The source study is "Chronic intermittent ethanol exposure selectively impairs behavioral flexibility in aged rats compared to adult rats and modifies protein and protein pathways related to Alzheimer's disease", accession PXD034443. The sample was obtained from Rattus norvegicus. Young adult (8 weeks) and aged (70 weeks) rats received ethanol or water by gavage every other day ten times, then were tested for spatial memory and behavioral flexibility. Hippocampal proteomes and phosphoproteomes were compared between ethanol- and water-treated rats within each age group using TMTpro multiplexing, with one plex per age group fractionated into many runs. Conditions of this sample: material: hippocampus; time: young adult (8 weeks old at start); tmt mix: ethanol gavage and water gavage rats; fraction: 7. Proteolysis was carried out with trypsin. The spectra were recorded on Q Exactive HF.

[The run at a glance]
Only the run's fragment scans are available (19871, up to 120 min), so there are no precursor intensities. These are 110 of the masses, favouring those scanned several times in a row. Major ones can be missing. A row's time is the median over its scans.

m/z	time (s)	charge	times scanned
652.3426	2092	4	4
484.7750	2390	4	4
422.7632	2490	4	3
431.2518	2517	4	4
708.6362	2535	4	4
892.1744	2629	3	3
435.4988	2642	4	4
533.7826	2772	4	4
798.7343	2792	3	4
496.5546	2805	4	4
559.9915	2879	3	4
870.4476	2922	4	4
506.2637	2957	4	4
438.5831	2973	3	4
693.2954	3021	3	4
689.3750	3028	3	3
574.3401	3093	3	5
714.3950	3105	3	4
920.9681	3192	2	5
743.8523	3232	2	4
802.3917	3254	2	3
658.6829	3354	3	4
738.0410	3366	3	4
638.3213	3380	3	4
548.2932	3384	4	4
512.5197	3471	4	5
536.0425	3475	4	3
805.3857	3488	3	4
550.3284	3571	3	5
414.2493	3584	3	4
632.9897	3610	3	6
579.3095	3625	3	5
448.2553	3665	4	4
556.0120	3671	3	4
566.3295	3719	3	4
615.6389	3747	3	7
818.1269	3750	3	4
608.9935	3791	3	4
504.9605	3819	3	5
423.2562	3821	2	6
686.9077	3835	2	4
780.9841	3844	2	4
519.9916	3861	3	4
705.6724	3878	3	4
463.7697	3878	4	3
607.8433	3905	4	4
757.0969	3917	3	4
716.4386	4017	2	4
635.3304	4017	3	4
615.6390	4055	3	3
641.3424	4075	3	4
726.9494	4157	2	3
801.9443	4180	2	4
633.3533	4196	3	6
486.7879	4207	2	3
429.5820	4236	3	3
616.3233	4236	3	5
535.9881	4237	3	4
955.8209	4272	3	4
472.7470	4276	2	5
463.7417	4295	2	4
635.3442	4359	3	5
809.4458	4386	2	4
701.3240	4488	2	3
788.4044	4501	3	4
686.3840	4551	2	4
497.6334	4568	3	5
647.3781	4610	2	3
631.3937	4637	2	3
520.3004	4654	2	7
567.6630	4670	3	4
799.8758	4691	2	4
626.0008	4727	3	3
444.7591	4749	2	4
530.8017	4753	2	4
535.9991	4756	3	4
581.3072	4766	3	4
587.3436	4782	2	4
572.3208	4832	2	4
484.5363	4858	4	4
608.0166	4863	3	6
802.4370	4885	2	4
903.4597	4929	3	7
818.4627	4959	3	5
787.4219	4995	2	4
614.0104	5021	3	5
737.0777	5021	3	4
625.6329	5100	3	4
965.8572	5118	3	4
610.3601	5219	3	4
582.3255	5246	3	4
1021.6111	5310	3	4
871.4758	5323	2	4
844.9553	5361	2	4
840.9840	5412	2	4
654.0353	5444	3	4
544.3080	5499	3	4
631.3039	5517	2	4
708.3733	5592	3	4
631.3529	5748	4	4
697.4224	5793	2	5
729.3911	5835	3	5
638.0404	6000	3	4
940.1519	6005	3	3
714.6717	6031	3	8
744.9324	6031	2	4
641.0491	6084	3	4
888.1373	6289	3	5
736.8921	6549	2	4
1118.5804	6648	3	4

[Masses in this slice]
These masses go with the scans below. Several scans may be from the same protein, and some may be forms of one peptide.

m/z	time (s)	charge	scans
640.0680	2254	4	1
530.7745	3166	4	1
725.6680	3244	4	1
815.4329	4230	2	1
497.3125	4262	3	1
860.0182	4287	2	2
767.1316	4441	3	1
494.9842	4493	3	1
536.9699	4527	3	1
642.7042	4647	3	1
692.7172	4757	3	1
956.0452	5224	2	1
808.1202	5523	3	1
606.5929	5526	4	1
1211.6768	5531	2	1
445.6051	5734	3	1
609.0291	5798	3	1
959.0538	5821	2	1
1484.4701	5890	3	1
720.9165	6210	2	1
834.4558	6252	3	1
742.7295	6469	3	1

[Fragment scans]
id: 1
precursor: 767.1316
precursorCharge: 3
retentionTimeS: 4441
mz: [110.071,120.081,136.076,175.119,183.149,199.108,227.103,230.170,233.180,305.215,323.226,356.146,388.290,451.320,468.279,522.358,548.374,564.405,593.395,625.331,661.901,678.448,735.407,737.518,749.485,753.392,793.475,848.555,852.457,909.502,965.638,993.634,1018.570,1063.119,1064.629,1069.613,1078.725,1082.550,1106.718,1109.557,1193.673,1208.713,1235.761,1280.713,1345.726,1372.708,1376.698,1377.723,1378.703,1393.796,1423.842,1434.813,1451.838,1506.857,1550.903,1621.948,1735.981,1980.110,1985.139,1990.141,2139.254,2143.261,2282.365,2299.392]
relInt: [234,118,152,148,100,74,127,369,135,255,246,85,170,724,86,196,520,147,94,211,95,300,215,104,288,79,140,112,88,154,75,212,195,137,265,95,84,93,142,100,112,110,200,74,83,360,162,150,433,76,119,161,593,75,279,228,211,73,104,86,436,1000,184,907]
Fragment ions: 305.215 is cleaved tag, 451.320 is y1, 564.405 is y2, 661.901 is b6++, 678.448 is y3, 737.518 is b1, 749.485 is y4, 848.555 is y5, 965.638 is a3, 993.634 is b3, 1064.629 is y7, 1078.725 is a4, 1106.718 is b4, 1193.673 is y8, 1235.761 is b5, 1423.842 is a7, 1434.813 is y10, 1451.838 is b7, 1550.903 is b8, 1621.948 is b9, 1735.981 is b10, 2299.392 is parent
Ranked matches: {"[TMTpro]-K[TMTpro]QQIESEVANLK[TMTpro]": "99%"}
From: COP9 signalosome subunit 7A (Cops7a, G3V8Z9)

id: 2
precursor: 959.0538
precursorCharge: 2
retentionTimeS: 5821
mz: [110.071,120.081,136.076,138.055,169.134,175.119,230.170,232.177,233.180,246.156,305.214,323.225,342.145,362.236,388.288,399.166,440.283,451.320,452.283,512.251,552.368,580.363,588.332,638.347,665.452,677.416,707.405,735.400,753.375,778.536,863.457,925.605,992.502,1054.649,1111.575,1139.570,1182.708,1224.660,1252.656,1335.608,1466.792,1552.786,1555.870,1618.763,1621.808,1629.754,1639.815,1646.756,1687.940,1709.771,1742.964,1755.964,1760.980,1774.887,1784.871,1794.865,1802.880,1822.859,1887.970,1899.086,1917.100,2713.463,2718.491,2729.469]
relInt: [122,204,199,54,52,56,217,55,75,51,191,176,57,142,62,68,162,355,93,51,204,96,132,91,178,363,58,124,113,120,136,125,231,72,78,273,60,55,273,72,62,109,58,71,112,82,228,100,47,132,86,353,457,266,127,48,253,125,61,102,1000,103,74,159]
Fragment ions: 120.081 is imm. F, 305.214 is cleaved tag, 362.236 is b1, 451.320 is y1, 552.368 is y2, 588.332 is b3, 665.452 is y3, 707.405 is a4, 735.400 is b4, 778.536 is y4, 863.457 is b5, 925.605 is y5, 992.502 is b6, 1054.649 is y6, 1111.575 is a7, 1139.570 is b7, 1182.708 is y7, 1224.660 is a8, 1252.656 is b8, 1466.792 is b10, 1555.870 is y10, 1917.100 is parent
Ranked matches: {"[TMTpro]-GPEFQEFLLTK[TMTpro]": "99%"}
From: Rap1 GTPase-activating protein (Rap1gap, A0A8I5ZN32)

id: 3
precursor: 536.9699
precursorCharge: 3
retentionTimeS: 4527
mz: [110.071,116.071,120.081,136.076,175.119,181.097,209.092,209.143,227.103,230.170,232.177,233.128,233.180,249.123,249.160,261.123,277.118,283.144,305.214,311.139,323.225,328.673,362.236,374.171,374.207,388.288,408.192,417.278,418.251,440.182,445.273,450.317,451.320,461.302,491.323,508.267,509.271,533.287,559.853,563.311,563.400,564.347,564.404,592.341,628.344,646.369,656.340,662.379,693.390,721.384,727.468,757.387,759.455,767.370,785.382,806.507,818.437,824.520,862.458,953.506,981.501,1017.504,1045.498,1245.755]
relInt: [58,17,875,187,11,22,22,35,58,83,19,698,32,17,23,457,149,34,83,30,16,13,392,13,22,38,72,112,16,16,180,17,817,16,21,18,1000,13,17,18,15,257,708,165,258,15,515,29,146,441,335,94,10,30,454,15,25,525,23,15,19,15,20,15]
Fragment ions: 120.081 is imm. F, 136.076 is imm. Y, 209.092 is internal EP-H2O, 227.103 is internal EP, 233.128 is internal PY-CO, 249.123 is internal FE-CO, 261.123 is internal PY, 277.118 is internal FE, 305.214 is cleaved tag, 362.236 is b1, 374.171 is internal FEP, 374.207 is internal PYL, 445.273 is b2-CH4SO, 451.320 is y1, 509.271 is b2, 564.404 is y2, 592.341 is b3-CH4SO, 628.344 is a3, 656.340 is b3, 721.384 is b4-CH4SO, 727.468 is y3, 757.387 is a4, 767.370 is b4-H2O, 785.382 is b4, 806.507 is y4-H2O, 818.437 is b5-CH4SO, 824.520 is y4, 981.501 is b6-CH4SO, 1017.504 is a6, 1045.498 is b6
Ranked matches: {"[TMTpro]-GM[Oxidation]FEPYLK[TMTpro]": "99%"}
From: AP-3 complex subunit beta (Ap3b2, A0ABK0LE23)

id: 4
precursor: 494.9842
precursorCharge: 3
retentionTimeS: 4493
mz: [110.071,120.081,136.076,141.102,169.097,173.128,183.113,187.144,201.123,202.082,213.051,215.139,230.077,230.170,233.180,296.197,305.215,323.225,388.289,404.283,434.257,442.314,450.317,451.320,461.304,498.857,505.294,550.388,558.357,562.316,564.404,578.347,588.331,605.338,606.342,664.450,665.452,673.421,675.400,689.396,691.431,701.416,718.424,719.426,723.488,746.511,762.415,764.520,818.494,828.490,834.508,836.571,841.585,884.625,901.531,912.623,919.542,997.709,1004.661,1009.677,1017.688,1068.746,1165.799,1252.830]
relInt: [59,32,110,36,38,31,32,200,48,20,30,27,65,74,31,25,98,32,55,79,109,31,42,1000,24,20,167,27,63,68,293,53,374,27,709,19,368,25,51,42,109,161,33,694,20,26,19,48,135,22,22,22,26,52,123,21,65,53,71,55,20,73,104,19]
Fragment ions: 173.128 is internal VT-CO, 183.113 is internal VT-H2O, 187.144 is internal TL-CO, 201.123 is internal VT, 215.139 is internal TL, 305.215 is cleaved tag, 434.257 is b1, 451.320 is y1, 505.294 is b2, 564.404 is y2, 578.347 is a3, 588.331 is b3-H2O, 606.342 is b3, 665.452 is y3, 691.431 is a4, 701.416 is b4-H2O, 719.426 is b4, 746.511 is y4-H2O, 764.520 is y4, 818.494 is b5, 901.531 is b6-H2O, 919.542 is b6
Ranked matches: {"[TMTpro]-EATLVTIK[TMTpro]": "99%"}
From: Phosphatidylinositol 4,5-bisphosphate 3-kinase catalytic subunit alpha isoform (Pik3ca, A0A0G2K344)

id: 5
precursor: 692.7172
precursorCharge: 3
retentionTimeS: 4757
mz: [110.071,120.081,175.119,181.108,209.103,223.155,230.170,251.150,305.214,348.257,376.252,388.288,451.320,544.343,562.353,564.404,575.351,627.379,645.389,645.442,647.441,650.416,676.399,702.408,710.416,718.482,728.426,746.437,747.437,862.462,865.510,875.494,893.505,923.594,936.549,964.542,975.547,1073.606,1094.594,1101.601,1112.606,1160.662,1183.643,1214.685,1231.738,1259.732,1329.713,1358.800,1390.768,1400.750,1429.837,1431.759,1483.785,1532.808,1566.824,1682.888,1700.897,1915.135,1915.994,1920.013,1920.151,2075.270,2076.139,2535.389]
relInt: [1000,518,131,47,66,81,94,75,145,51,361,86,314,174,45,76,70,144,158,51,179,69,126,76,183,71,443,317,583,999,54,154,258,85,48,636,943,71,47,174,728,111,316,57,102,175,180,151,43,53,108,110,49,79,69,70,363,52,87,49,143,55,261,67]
Fragment ions: 110.071 is imm. H, 120.081 is imm. F, 175.119 is y1, 181.108 is internal AH-CO, 209.103 is internal AH, 223.155 is internal HL-CO, 251.150 is internal HL, 305.214 is cleaved tag, 348.257 is a1, 376.252 is b1, 544.343 is b3, 575.351 is y5, 627.379 is b4-H2O, 645.389 is b4, 676.399 is y6, 728.426 is b5-H2O, 746.437 is b5, 747.437 is y7, 862.462 is y8, 865.510 is a6, 875.494 is b6-H2O, 893.505 is b6, 936.549 is a7, 964.542 is b7, 975.547 is y9, 1073.606 is a8, 1094.594 is y10-H2O, 1101.601 is b8, 1112.606 is y10, 1183.643 is y11, 1214.685 is b9, 1329.713 is b10, 1400.750 is b11, 1431.759 is y13, 1483.785 is b12-H2O, 1532.808 is y14, 1682.888 is y16-H2O, 1700.897 is y16, 2076.139 is parent
Ranked matches: {"[TMTpro]-APATTFAHLDATTVLSR": "99%"}
From: ATP synthase F(1) complex catalytic subunit beta, mitochondrial (Atp5f1b, P10719)

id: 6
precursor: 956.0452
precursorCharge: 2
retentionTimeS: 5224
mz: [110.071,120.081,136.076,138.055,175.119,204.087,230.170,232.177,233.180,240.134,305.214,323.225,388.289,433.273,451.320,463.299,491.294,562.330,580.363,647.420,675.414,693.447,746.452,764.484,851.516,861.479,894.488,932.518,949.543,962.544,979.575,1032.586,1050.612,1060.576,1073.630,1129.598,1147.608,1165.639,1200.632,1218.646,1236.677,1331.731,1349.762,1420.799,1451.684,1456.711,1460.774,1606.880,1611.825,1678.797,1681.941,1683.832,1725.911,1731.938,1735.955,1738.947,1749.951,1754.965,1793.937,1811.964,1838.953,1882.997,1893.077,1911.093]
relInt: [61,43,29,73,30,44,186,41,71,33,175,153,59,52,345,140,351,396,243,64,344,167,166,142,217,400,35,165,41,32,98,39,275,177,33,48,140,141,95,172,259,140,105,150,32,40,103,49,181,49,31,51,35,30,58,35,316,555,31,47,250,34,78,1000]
Fragment ions: 305.214 is cleaved tag, 451.320 is y1, 463.299 is a1, 491.294 is b1, 562.330 is b2, 580.363 is y2, 647.420 is a3, 675.414 is b3, 693.447 is y3, 746.452 is b4, 764.484 is y4, 851.516 is y5, 861.479 is b5, 932.518 is b6, 962.544 is y6-NH3, 979.575 is y6, 1032.586 is a7, 1050.612 is y7, 1060.576 is b7, 1129.598 is b8-H2O, 1147.608 is b8, 1165.639 is y8, 1200.632 is b9-H2O, 1218.646 is b9, 1236.677 is y9, 1331.731 is b10, 1349.762 is y10, 1420.799 is y11, 1460.774 is b11, 1911.093 is parent
Ranked matches: {"[TMTpro]-WAIADAQSAIEK[TMTpro]": "99%"}
From: Son of sevenless homolog 1 (Drosophila) (Sos1, A6H9Q3)

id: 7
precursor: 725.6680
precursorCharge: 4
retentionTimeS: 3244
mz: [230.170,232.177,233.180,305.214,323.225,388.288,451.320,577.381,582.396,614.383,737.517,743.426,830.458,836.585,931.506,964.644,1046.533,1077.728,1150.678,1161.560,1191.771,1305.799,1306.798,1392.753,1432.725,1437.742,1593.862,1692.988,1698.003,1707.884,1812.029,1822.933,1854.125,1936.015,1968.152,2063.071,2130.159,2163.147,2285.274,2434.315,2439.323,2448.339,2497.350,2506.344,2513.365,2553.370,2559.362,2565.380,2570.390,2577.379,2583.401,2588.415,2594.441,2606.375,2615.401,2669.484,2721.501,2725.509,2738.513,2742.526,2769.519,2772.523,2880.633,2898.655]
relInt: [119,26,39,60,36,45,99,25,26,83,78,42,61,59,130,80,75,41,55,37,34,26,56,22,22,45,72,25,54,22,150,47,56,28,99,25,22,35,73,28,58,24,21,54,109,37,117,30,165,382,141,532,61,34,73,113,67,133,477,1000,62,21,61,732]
Fragment ions: 305.214 is cleaved tag, 451.320 is y1, 614.383 is y2, 737.517 is b1, 743.426 is y3, 830.458 is y4, 836.585 is b2, 931.506 is y5, 964.644 is b3, 1046.533 is y6, 1077.728 is b4, 1161.560 is y7, 1191.771 is b5, 1306.798 is b6, 1593.862 is y8, 1822.933 is y10, 1854.125 is b8, 1936.015 is y11, 2163.147 is y13
Ranked matches: {"[TMTpro]-K[TMTpro]VQINDK[TMTpro]DDTSEYK[TMTpro]": "99%"}
From: Son of sevenless homolog 1 (Drosophila) (Sos1, A6H9Q3)

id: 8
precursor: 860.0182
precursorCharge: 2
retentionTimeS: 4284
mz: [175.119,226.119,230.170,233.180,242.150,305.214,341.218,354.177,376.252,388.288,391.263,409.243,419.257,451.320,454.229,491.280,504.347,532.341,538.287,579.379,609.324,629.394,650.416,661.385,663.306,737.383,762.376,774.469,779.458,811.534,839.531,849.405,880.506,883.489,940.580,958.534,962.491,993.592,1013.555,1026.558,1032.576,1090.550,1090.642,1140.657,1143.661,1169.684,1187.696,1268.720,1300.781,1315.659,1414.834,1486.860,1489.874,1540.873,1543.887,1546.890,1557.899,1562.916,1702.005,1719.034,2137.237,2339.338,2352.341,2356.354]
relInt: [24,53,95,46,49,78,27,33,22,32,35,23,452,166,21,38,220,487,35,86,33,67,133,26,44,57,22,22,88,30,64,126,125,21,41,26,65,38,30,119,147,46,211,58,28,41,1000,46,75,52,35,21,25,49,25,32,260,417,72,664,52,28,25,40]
Fragment ions: 305.214 is cleaved tag, 391.263 is a1, 409.243 is internal PPLT, 419.257 is b1, 451.320 is y1, 504.347 is a2, 532.341 is b2, 538.287 is internal PPLTE, 579.379 is y2, 609.324 is internal PPLTEA, 629.394 is b3, 650.416 is y3, 779.458 is y4, 811.534 is a5, 839.531 is b5, 880.506 is y5, 940.580 is b6, 993.592 is y6, 1090.642 is y7, 1140.657 is b8, 1169.684 is y8-H2O, 1187.696 is y8, 1268.720 is b9, 1300.781 is y9, 1719.034 is parent
Ranked matches: {"[TMTpro]-NLPPLTEAQK[TMTpro]": "99%"}
From: COP9 signalosome subunit 7A (Cops7a, G3V8Z9)

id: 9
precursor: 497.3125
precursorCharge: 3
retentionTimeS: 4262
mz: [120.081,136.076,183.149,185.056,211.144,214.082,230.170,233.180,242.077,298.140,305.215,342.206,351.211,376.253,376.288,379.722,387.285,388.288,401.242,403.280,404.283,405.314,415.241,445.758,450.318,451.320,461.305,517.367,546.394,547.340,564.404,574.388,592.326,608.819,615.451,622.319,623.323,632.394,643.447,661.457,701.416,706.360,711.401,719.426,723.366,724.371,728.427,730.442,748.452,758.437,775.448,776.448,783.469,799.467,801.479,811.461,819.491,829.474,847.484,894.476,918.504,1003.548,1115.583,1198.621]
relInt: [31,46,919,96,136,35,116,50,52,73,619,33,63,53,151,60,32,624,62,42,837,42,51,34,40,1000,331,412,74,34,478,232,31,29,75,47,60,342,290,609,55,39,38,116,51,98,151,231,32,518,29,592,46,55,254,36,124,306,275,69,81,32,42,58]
Fragment ions: nothing assigned
Ranked matches: no confident match

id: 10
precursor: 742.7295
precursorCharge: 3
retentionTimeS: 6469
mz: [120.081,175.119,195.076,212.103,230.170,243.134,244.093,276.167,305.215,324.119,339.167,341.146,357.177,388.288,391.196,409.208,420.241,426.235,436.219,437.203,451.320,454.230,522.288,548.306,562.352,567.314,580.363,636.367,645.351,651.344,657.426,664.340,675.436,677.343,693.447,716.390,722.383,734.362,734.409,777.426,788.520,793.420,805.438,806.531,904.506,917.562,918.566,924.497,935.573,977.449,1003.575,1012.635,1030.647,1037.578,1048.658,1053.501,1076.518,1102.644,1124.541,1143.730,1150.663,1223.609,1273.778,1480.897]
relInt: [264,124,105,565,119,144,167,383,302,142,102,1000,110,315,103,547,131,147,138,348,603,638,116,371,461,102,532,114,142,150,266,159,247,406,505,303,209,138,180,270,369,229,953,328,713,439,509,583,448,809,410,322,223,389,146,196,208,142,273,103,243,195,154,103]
Fragment ions: 120.081 is imm. F, 175.119 is y1, 305.215 is cleaved tag, 420.241 is b1, 664.340 is y5, 677.343 is b3, 734.362 is b4, 777.426 is y6, 924.497 is y7, 977.449 is b6, 1037.578 is y8, 1076.518 is b7, 1150.663 is y9
Ranked matches: {"[TMTpro]-DQEGQDVLLFIDNIFR": "99%"}
From: ATP synthase F(1) complex catalytic subunit beta, mitochondrial (Atp5f1b, P10719)

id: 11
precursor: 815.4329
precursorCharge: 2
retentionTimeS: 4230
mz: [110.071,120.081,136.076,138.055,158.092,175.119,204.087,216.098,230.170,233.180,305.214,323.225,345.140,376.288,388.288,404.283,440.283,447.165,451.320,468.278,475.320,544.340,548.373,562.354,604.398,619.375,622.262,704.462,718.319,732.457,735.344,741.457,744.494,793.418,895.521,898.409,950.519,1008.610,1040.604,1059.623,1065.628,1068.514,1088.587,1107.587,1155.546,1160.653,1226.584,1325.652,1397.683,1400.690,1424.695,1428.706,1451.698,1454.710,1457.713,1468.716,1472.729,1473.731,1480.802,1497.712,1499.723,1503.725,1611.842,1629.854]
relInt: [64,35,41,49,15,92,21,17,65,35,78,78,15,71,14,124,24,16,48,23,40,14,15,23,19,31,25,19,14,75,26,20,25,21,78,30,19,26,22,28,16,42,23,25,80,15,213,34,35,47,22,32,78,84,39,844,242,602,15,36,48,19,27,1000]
Fragment ions: 136.076 is imm. Y, 158.092 is y1-NH3, 175.119 is y1, 216.098 is internal ASG, 305.214 is cleaved tag, 376.288 is a1, 404.283 is b1, 447.165 is y3-NH3, 475.320 is b2, 544.340 is b3-H2O, 562.354 is b3, 619.375 is b4, 622.262 is y5, 704.462 is a5, 718.319 is y6-NH3, 732.457 is b5, 735.344 is y6, 895.521 is b6, 898.409 is y7, 1008.610 is b7, 1065.628 is b8, 1068.514 is y9, 1155.546 is y10, 1226.584 is y11, 1629.854 is parent
Ranked matches: {"[TMTpro]-VASGLYLGTC[Carbamidomethyl]ER": "99%"}
From: Heparan sulfate proteoglycan 2 (Hspg2, F1LTJ5)

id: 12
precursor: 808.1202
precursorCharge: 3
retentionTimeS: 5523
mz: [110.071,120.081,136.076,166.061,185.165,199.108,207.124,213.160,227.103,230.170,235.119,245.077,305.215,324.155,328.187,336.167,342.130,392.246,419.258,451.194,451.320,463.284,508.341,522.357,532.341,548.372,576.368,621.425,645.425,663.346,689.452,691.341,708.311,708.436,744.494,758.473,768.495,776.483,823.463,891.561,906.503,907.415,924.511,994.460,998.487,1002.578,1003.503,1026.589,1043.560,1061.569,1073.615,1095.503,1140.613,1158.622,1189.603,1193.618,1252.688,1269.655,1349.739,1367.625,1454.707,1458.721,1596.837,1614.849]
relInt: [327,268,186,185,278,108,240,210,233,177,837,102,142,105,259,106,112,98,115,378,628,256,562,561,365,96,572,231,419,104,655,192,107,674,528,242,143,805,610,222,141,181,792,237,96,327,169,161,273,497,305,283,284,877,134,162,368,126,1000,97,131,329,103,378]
Fragment ions: 120.081 is imm. F, 305.215 is cleaved tag, 324.155 is internal PPE, 392.246 is b1, 419.258 is y5-H2O++, 451.320 is y1, 463.284 is b2, 508.341 is y2, 548.372 is a3, 576.368 is b3, 621.425 is y3, 689.452 is b4, 758.473 is b5-H2O, 768.495 is y4, 776.483 is b5, 1002.578 is b7, 1026.589 is y8, 1073.615 is b8, 1252.688 is y10, 1349.739 is y11
Ranked matches: {"[TMTpro]-SALLSPEAPPEGGGSFLGK[TMTpro]": "99%"}
From: Endonuclease domain containing 1 (Endod1, D3ZIP8)

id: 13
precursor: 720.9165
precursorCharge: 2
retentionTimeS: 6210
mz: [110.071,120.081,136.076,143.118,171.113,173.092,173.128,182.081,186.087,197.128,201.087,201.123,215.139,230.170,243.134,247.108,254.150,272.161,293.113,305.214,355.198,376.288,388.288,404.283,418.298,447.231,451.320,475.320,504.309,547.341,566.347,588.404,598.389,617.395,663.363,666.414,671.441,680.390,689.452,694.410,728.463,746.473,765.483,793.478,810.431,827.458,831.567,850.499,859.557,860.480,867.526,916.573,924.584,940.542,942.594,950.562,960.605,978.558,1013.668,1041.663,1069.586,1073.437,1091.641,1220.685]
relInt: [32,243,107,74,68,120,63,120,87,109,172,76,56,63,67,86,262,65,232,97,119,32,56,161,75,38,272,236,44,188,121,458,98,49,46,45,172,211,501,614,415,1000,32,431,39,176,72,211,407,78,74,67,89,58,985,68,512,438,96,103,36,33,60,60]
Fragment ions: 136.076 is imm. Y, 143.118 is internal GL-CO, 171.113 is internal GL, 173.092 is internal AE-CO, 173.128 is internal TV-CO, 182.081 is y1, 197.128 is internal LT-H2O, 201.087 is internal AE, 201.123 is internal TV, 215.139 is internal LT, 254.150 is internal LTG-H2O, 272.161 is internal LTG, 293.113 is y2-H2O, 305.214 is cleaved tag, 376.288 is a1, 404.283 is b1, 475.320 is b2, 588.404 is b3, 671.441 is b4-H2O, 689.452 is b4, 728.463 is b5-H2O, 746.473 is b5, 831.567 is a6, 859.557 is b6, 942.594 is b7-H2O, 960.605 is b7, 1041.663 is b8-H2O
Ranked matches: {"[TMTpro]-VALTGLTVAEY": "99%"}
From: ATP synthase F(1) complex catalytic subunit beta, mitochondrial (Atp5f1b, P10719)

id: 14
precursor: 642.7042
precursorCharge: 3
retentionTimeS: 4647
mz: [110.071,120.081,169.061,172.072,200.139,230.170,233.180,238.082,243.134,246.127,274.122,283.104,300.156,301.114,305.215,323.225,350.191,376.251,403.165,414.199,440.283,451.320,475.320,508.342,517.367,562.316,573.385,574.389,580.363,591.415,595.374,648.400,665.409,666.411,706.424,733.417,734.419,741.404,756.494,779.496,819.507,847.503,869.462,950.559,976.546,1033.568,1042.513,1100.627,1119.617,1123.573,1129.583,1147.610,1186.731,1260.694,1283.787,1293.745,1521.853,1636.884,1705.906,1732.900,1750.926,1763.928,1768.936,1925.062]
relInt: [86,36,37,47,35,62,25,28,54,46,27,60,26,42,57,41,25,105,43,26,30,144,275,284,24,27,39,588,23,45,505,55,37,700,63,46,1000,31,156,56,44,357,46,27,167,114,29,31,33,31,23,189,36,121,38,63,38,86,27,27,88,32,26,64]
Fragment ions: 172.072 is internal GN, 243.134 is internal IE, 246.127 is internal C[Carbamidomethyl]I-CO, 274.122 is internal C[Carbamidomethyl]I, 283.104 is internal EGN-H2O, 300.156 is internal IEG, 301.114 is internal EGN, 305.215 is cleaved tag, 376.251 is b1, 403.165 is internal C[Carbamidomethyl]IE, 414.199 is internal IEGN, 451.320 is y1, 475.320 is b2, 508.342 is y2, 574.389 is b3, 595.374 is y3, 648.400 is y4-H2O, 666.411 is y4, 706.424 is a4, 734.419 is b4, 779.496 is y5, 819.507 is a5, 847.503 is b5, 950.559 is y7, 976.546 is b6, 1033.568 is b7, 1119.617 is a8, 1147.610 is b8, 1260.694 is b9
Ranked matches: {"[TMTpro]-AVVC[Carbamidomethyl]IEGNIASGK[TMTpro]": "99%"}
From: Thymidine kinase 2, mitochondrial (Tk2, A6JXX0)

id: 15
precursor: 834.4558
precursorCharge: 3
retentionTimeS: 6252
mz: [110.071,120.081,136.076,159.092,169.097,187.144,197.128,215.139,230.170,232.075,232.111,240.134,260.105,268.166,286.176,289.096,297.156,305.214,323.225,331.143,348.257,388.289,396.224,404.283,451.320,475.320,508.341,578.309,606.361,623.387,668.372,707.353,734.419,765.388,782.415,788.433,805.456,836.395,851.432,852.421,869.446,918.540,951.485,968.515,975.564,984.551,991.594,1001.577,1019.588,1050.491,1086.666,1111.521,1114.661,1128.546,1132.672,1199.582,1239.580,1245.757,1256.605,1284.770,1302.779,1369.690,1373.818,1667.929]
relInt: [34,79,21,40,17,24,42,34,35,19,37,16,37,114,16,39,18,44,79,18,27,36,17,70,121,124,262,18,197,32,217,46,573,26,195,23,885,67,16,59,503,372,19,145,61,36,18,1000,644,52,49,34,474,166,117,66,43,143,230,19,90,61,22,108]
Fragment ions: 187.144 is internal LT-CO, 197.128 is internal LT-H2O, 215.139 is internal LT, 232.075 is internal AC[Carbamidomethyl], 232.111 is internal MQ-CO, 260.105 is internal MQ, 268.166 is internal ALT-H2O, 286.176 is internal ALT, 289.096 is internal GAC[Carbamidomethyl], 305.214 is cleaved tag, 331.143 is internal AMQ, 404.283 is b1, 451.320 is y1, 475.320 is b2, 508.341 is y2, 606.361 is b3, 668.372 is y3, 734.419 is b4, 765.388 is y4-NH3, 782.415 is y4, 788.433 is b5-NH3, 805.456 is b5, 851.432 is y5-H2O, 852.421 is y5-NH3, 869.446 is y5, 918.540 is b6, 951.485 is y6-NH3, 968.515 is y6, 991.594 is a7, 1001.577 is b7-H2O, 1019.588 is b7, 1111.521 is y7-NH3, 1114.661 is b8-H2O, 1128.546 is y7, 1132.672 is b8, 1199.582 is y8, 1239.580 is y9-NH3, 1245.757 is b9, 1256.605 is y9, 1284.770 is b10-H2O, 1302.779 is b10, 1369.690 is y10, 1373.818 is b11
Ranked matches: {"[TMTpro]-VAMQALTLLGAC[Carbamidomethyl]VSNC[Carbamidomethyl]GK[TMTpro]": "99%"}
From: RCG55706 (Stam, A0A0G2K9W6)

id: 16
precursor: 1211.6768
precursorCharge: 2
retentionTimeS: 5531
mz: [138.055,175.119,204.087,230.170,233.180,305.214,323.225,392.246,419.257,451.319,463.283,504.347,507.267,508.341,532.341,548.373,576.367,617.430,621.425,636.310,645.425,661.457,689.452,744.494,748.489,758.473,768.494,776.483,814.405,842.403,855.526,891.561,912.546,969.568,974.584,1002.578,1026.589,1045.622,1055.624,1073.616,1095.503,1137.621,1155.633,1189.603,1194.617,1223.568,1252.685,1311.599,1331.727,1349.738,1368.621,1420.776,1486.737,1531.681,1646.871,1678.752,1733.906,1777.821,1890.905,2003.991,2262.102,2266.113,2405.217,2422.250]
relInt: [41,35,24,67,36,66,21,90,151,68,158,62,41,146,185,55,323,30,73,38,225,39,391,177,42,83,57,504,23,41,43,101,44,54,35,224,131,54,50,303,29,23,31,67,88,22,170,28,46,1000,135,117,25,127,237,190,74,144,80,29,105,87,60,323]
Same neutral mass as scan 12, in a different charge state and at about the same time. Recurring here: scan 12's b8, y1, y2, y3, y4, y8, y10 and y11.
Fragment ions: 305.214 is cleaved tag, 392.246 is b1, 451.319 is y1, 463.283 is b2, 508.341 is y2, 548.373 is a3, 576.367 is b3, 621.425 is y3, 661.457 is a4, 689.452 is b4, 748.489 is a5, 758.473 is b5-H2O, 768.494 is y4, 776.483 is b5, 855.526 is y5, 912.546 is y6, 969.568 is y7, 974.584 is a7, 1002.578 is b7, 1026.589 is y8, 1045.622 is a8, 1073.616 is b8, 1137.621 is y9-H2O, 1155.633 is y9, 1252.685 is y10, 1331.727 is y11-H2O, 1349.738 is y11, 1420.776 is y12, 1646.871 is y14, 1733.906 is y15
Ranked matches: {"[TMTpro]-SALLSPEAPPEGGGSFLGK[TMTpro]": "99%"}
From: Endonuclease domain containing 1 (Endod1, D3ZIP8)

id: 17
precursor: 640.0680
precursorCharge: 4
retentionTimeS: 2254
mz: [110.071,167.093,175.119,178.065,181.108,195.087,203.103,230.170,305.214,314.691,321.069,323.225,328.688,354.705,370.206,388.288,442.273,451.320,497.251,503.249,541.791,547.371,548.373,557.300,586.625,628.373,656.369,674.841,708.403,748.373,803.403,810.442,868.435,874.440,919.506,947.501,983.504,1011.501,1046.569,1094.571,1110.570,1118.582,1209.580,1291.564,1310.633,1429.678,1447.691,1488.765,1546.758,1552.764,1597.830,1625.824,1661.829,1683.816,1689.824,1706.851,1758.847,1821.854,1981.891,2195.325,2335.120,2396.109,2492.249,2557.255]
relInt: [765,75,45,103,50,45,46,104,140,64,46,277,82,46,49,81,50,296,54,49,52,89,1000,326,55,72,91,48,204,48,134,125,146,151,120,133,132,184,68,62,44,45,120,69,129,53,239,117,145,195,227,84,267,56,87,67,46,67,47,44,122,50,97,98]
Fragment ions: 110.071 is imm. H, 167.093 is internal GH-CO, 195.087 is internal GH, 305.214 is cleaved tag, 321.069 is internal C[Carbamidomethyl]C[Carbamidomethyl], 328.688 is b3++, 354.705 is y3++, 442.273 is b1, 451.320 is y1, 497.251 is b6-H2O++, 503.249 is y5++, 548.373 is y2, 557.300 is b2, 628.373 is a3, 656.369 is b3, 674.841 is b9++, 708.403 is y3, 748.373 is b10++, 803.403 is b4, 810.442 is b5-CH4SO, 868.435 is y4, 874.440 is b5, 947.501 is b6-CH4SO, 983.504 is a6, 1011.501 is b6, 1046.569 is b7-CH4SO, 1110.570 is b7, 1209.580 is y7, 1310.633 is y8, 1429.678 is y9-H2O, 1447.691 is y9, 1488.765 is b11-CH4SO, 1546.758 is y10, 1552.764 is b11, 1625.824 is b12-CH4SO, 1661.829 is a12, 1683.816 is y11, 1689.824 is b12, 2557.255 is parent
Ranked matches: {"[TMTpro]-HDVM[Oxidation]AHVHTFGHC[Carbamidomethyl]C[Carbamidomethyl]PK[TMTpro]": "99%"}
From: Adenylosuccinate lyase (Adsl, A6HSY1)

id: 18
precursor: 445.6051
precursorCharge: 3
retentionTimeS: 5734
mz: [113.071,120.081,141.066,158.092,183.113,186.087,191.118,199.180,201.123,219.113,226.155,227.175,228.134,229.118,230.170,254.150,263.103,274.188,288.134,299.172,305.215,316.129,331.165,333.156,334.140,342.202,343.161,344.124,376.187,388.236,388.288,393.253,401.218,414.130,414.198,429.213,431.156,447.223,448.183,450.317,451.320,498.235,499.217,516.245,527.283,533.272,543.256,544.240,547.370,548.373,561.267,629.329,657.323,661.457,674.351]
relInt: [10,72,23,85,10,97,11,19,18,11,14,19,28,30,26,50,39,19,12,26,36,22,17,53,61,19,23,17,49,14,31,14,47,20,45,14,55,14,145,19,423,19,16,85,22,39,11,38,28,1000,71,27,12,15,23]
Fragment ions: 120.081 is imm. F, 158.092 is a2, 186.087 is b2, 191.118 is internal AF-CO, 199.180 is internal LL-CO, 201.123 is internal DL-CO, 219.113 is internal AF, 227.175 is internal LL, 229.118 is internal DL, 263.103 is internal FD, 305.215 is cleaved tag, 316.129 is b3-NH3, 333.156 is b3, 334.140 is internal AFD, 342.202 is internal DLL, 376.187 is internal FDL, 431.156 is b4-NH3, 447.223 is internal AFDL, 448.183 is b4, 451.320 is y1, 533.272 is a5, 543.256 is b5-H2O, 544.240 is b5-NH3, 548.373 is y2, 561.267 is b5, 657.323 is b6-NH3, 661.457 is y3, 674.351 is b6
Ranked matches: {"NAFDLLLPK[TMTpro]": "99%"}
From: Adenylosuccinate lyase (Adsl, A6HSY1)

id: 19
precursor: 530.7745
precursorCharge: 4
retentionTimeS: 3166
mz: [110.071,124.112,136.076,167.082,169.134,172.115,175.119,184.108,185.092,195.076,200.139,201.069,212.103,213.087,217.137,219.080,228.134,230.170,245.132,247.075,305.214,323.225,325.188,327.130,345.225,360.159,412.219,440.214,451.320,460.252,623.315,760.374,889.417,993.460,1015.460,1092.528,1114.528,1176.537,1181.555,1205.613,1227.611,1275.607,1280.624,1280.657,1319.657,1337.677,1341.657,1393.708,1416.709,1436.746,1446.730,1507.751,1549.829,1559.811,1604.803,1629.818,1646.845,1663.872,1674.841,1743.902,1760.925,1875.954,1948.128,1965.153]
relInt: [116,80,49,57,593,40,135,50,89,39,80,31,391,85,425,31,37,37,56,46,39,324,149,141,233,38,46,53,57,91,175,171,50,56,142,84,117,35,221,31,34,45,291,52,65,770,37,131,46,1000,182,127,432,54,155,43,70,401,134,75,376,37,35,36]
Fragment ions: 110.071 is imm. H, 136.076 is imm. Y, 175.119 is y1, 305.214 is cleaved tag, 345.225 is y3, 460.252 is y4, 623.315 is y5, 760.374 is y6, 889.417 is y7, 1015.460 is y9-H2O, 1114.528 is y10-H2O, 1227.611 is y11-H2O, 1341.657 is y12-H2O
Ranked matches: {"[TMTpro]-IMDPNIVGSEHYDVAR": "90%"}
From: ATP synthase F(1) complex catalytic subunit beta, mitochondrial (Atp5f1b, P10719)

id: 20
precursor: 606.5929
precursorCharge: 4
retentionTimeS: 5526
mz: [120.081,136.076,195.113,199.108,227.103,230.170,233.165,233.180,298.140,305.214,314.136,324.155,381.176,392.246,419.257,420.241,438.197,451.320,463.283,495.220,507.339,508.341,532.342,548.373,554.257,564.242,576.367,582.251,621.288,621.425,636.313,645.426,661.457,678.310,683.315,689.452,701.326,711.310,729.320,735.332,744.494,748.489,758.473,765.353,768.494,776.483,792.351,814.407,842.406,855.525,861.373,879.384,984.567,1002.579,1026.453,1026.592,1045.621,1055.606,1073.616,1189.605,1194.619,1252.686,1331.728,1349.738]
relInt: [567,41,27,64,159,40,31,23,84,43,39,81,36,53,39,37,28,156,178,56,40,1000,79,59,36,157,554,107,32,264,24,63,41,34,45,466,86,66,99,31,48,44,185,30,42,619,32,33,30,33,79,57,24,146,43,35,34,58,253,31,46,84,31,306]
Fragment ions: 120.081 is imm. F, 195.113 is internal PP, 199.108 is internal PE-CO, 227.103 is internal PE, 298.140 is internal PEA, 305.214 is cleaved tag, 314.136 is internal SPE, 324.155 is internal PPE, 381.176 is internal PPEG, 392.246 is b1, 419.257 is y5-H2O++, 438.197 is internal PPEGG, 451.320 is y1, 463.283 is b2, 495.220 is internal PPEGGG, 508.341 is y2, 548.373 is a3, 576.367 is b3, 621.288 is internal PEAPPE, 621.425 is y3, 661.457 is a4, 689.452 is b4, 748.489 is a5, 758.473 is b5-H2O, 768.494 is y4, 776.483 is b5, 855.525 is y5, 984.567 is b7-H2O, 1002.579 is b7, 1026.592 is y8, 1045.621 is a8, 1055.606 is b8-H2O, 1073.616 is b8, 1252.686 is y10, 1331.728 is y11-H2O, 1349.738 is y11
Ranked matches: {"[TMTpro]-SALLSPEAPPEGGGSFLGK[TMTpro] via the M+1 peak": "99%"}
From: Endonuclease domain containing 1 (Endod1, D3ZIP8)

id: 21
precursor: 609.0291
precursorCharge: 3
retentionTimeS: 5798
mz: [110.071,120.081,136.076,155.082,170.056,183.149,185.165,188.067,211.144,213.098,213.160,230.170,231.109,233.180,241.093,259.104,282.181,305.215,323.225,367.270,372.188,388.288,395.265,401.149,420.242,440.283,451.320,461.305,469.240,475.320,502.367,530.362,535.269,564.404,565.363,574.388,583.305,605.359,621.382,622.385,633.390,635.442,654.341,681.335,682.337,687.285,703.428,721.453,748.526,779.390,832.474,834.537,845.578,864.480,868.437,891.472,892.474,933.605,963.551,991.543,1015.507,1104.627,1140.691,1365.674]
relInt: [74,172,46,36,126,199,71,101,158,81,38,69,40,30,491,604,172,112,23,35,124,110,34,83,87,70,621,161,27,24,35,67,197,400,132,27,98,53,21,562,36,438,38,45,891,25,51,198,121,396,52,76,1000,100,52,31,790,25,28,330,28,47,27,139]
Fragment ions: 120.081 is imm. F, 183.149 is internal PI-CO, 185.165 is internal IV-CO, 211.144 is internal PI, 213.160 is internal IV, 305.215 is cleaved tag, 420.242 is b1, 451.320 is y1, 535.269 is b2, 565.363 is y2, 605.359 is y3-NH3, 622.385 is y3, 654.341 is a3, 682.337 is b3, 703.428 is y10++, 721.453 is y4, 779.390 is b4, 834.537 is y5, 864.480 is a5, 892.474 is b5, 933.605 is y6, 963.551 is a6, 991.543 is b6, 1104.627 is b7
Ranked matches: {"[TMTpro]-DDFPIVLVGNK[TMTpro]": "99%"}
From: Ras-related protein R-Ras (Rras, D3Z8L7)

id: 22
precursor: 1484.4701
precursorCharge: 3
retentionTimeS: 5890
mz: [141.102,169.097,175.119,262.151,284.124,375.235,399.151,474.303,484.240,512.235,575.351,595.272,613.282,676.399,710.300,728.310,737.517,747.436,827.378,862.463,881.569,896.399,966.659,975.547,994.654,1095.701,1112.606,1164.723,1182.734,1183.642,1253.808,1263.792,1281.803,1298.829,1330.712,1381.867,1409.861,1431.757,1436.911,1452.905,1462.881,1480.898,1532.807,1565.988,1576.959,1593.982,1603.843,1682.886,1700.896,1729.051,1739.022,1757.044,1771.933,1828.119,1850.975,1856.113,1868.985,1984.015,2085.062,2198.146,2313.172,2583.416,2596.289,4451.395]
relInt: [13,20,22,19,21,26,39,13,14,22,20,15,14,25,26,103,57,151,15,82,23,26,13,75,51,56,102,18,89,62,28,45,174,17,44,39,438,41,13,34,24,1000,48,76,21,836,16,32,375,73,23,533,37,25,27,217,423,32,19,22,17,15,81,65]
Against scan 5, the neutral mass is about 2375.26 Da heavier. The peaks in common include scan 5's y7, y8, y9, y10, y11, y13, y14 and y16.
Fragment ions: 141.102 is internal PA-CO, 169.097 is internal PA, 175.119 is y1, 262.151 is y2, 284.124 is internal PAD, 375.235 is y3, 399.151 is internal PADD, 474.303 is y4, 512.235 is internal PADDL, 575.351 is y5, 613.282 is internal PADDLT, 676.399 is y6, 737.517 is b1, 747.436 is y7, 862.463 is y8, 881.569 is b3, 966.659 is a4, 975.547 is y9, 994.654 is b4, 1095.701 is b5, 1112.606 is y10, 1164.723 is b6-H2O, 1182.734 is b6, 1183.642 is y11, 1253.808 is a7, 1263.792 is b7-H2O, 1281.803 is b7, 1330.712 is y12, 1381.867 is a8, 1409.861 is b8, 1431.757 is y13, 1452.905 is a9, 1462.881 is b9-H2O, 1480.898 is b9, 1532.807 is y14, 1565.988 is a10, 1576.959 is b10-NH3, 1593.982 is b10, 1603.843 is y15, 1682.886 is y16-H2O, 1700.896 is y16, 1729.051 is a11, 1739.022 is b11-H2O, 1757.044 is b11, 1771.933 is y17, 1828.119 is a12, 1850.975 is y18-H2O, 1856.113 is b12, 1868.985 is y18, 1984.015 is y19, 2085.062 is y20, 2198.146 is y21, 2313.172 is y22, 2583.416 is b19, 2596.289 is y25, 4451.395 is parent
Ranked matches: {"[TMTpro]-K[TMTpro]GSITSVQAIYVPADDLTDPAPATTFAHLDATTVLSR": "99%"}
From: ATP synthase F(1) complex catalytic subunit beta, mitochondrial (Atp5f1b, P10719)

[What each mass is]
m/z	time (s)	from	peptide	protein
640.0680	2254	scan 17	[TMTpro]-HDVM[Oxidation]AHVHTFGHC[Carbamidomethyl]C[Carbamidomethyl]PK[TMTpro]	Adsl
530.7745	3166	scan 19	[TMTpro]-IMDPNIVGSEHYDVAR	Atp5f1b
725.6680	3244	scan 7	[TMTpro]-K[TMTpro]VQINDK[TMTpro]DDTSEYK[TMTpro]	Sos1
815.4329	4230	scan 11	[TMTpro]-VASGLYLGTC[Carbamidomethyl]ER	Hspg2
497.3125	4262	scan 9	unknown	-
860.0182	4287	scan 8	[TMTpro]-NLPPLTEAQK[TMTpro]	Cops7a
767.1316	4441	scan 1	[TMTpro]-K[TMTpro]QQIESEVANLK[TMTpro]	Cops7a
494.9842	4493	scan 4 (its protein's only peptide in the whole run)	[TMTpro]-EATLVTIK[TMTpro]	Pik3ca (rests on one peptide)
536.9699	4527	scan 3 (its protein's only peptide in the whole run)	[TMTpro]-GM[Oxidation]FEPYLK[TMTpro]	Ap3b2 (rests on one peptide)
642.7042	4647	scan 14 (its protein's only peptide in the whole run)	[TMTpro]-AVVC[Carbamidomethyl]IEGNIASGK[TMTpro]	Tk2 (rests on one peptide)
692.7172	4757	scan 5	[TMTpro]-APATTFAHLDATTVLSR	Atp5f1b
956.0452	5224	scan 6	[TMTpro]-WAIADAQSAIEK[TMTpro]	Sos1
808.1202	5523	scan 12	[TMTpro]-SALLSPEAPPEGGGSFLGK[TMTpro]	Endod1
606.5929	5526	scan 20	[TMTpro]-SALLSPEAPPEGGGSFLGK[TMTpro] via the M+1 peak	Endod1
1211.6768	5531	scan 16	[TMTpro]-SALLSPEAPPEGGGSFLGK[TMTpro]	Endod1
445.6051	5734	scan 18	NAFDLLLPK[TMTpro]	Adsl
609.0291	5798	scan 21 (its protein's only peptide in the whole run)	[TMTpro]-DDFPIVLVGNK[TMTpro]	Rras (rests on one peptide)
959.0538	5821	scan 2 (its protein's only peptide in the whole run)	[TMTpro]-GPEFQEFLLTK[TMTpro]	Rap1gap (rests on one peptide)
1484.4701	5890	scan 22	[TMTpro]-K[TMTpro]GSITSVQAIYVPADDLTDPAPATTFAHLDATTVLSR	Atp5f1b
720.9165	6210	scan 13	[TMTpro]-VALTGLTVAEY	Atp5f1b
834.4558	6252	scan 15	[TMTpro]-VAMQALTLLGAC[Carbamidomethyl]VSNC[Carbamidomethyl]GK[TMTpro]	Stam
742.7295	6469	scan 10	[TMTpro]-DQEGQDVLLFIDNIFR	Atp5f1b

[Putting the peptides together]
- Scans 1 and 8: 2 peptides of COP9 signalosome subunit 7A (Cops7a, G3V8Z9). These scans cover residues 103-112 and 225-236 of its 294 residues.
- Scans 5, 10, 13, 19 and 22: 5 peptides of ATP synthase F(1) complex catalytic subunit beta, mitochondrial (Atp5f1b, P10719). These scans cover residues 282-292, 295-310, 351-387 and 407-422 of its 529 residues.
- Scans 6 and 7: 2 peptides of Son of sevenless homolog 1 (Drosophila) (Sos1, A6H9Q3). These scans cover residues 85-96 and 498-511 of its 1319 residues.
- Scans 17 and 18: 2 peptides of Adenylosuccinate lyase (Adsl, A6HSY1). These scans cover residues 86-101 and 126-134 of its 484 residues.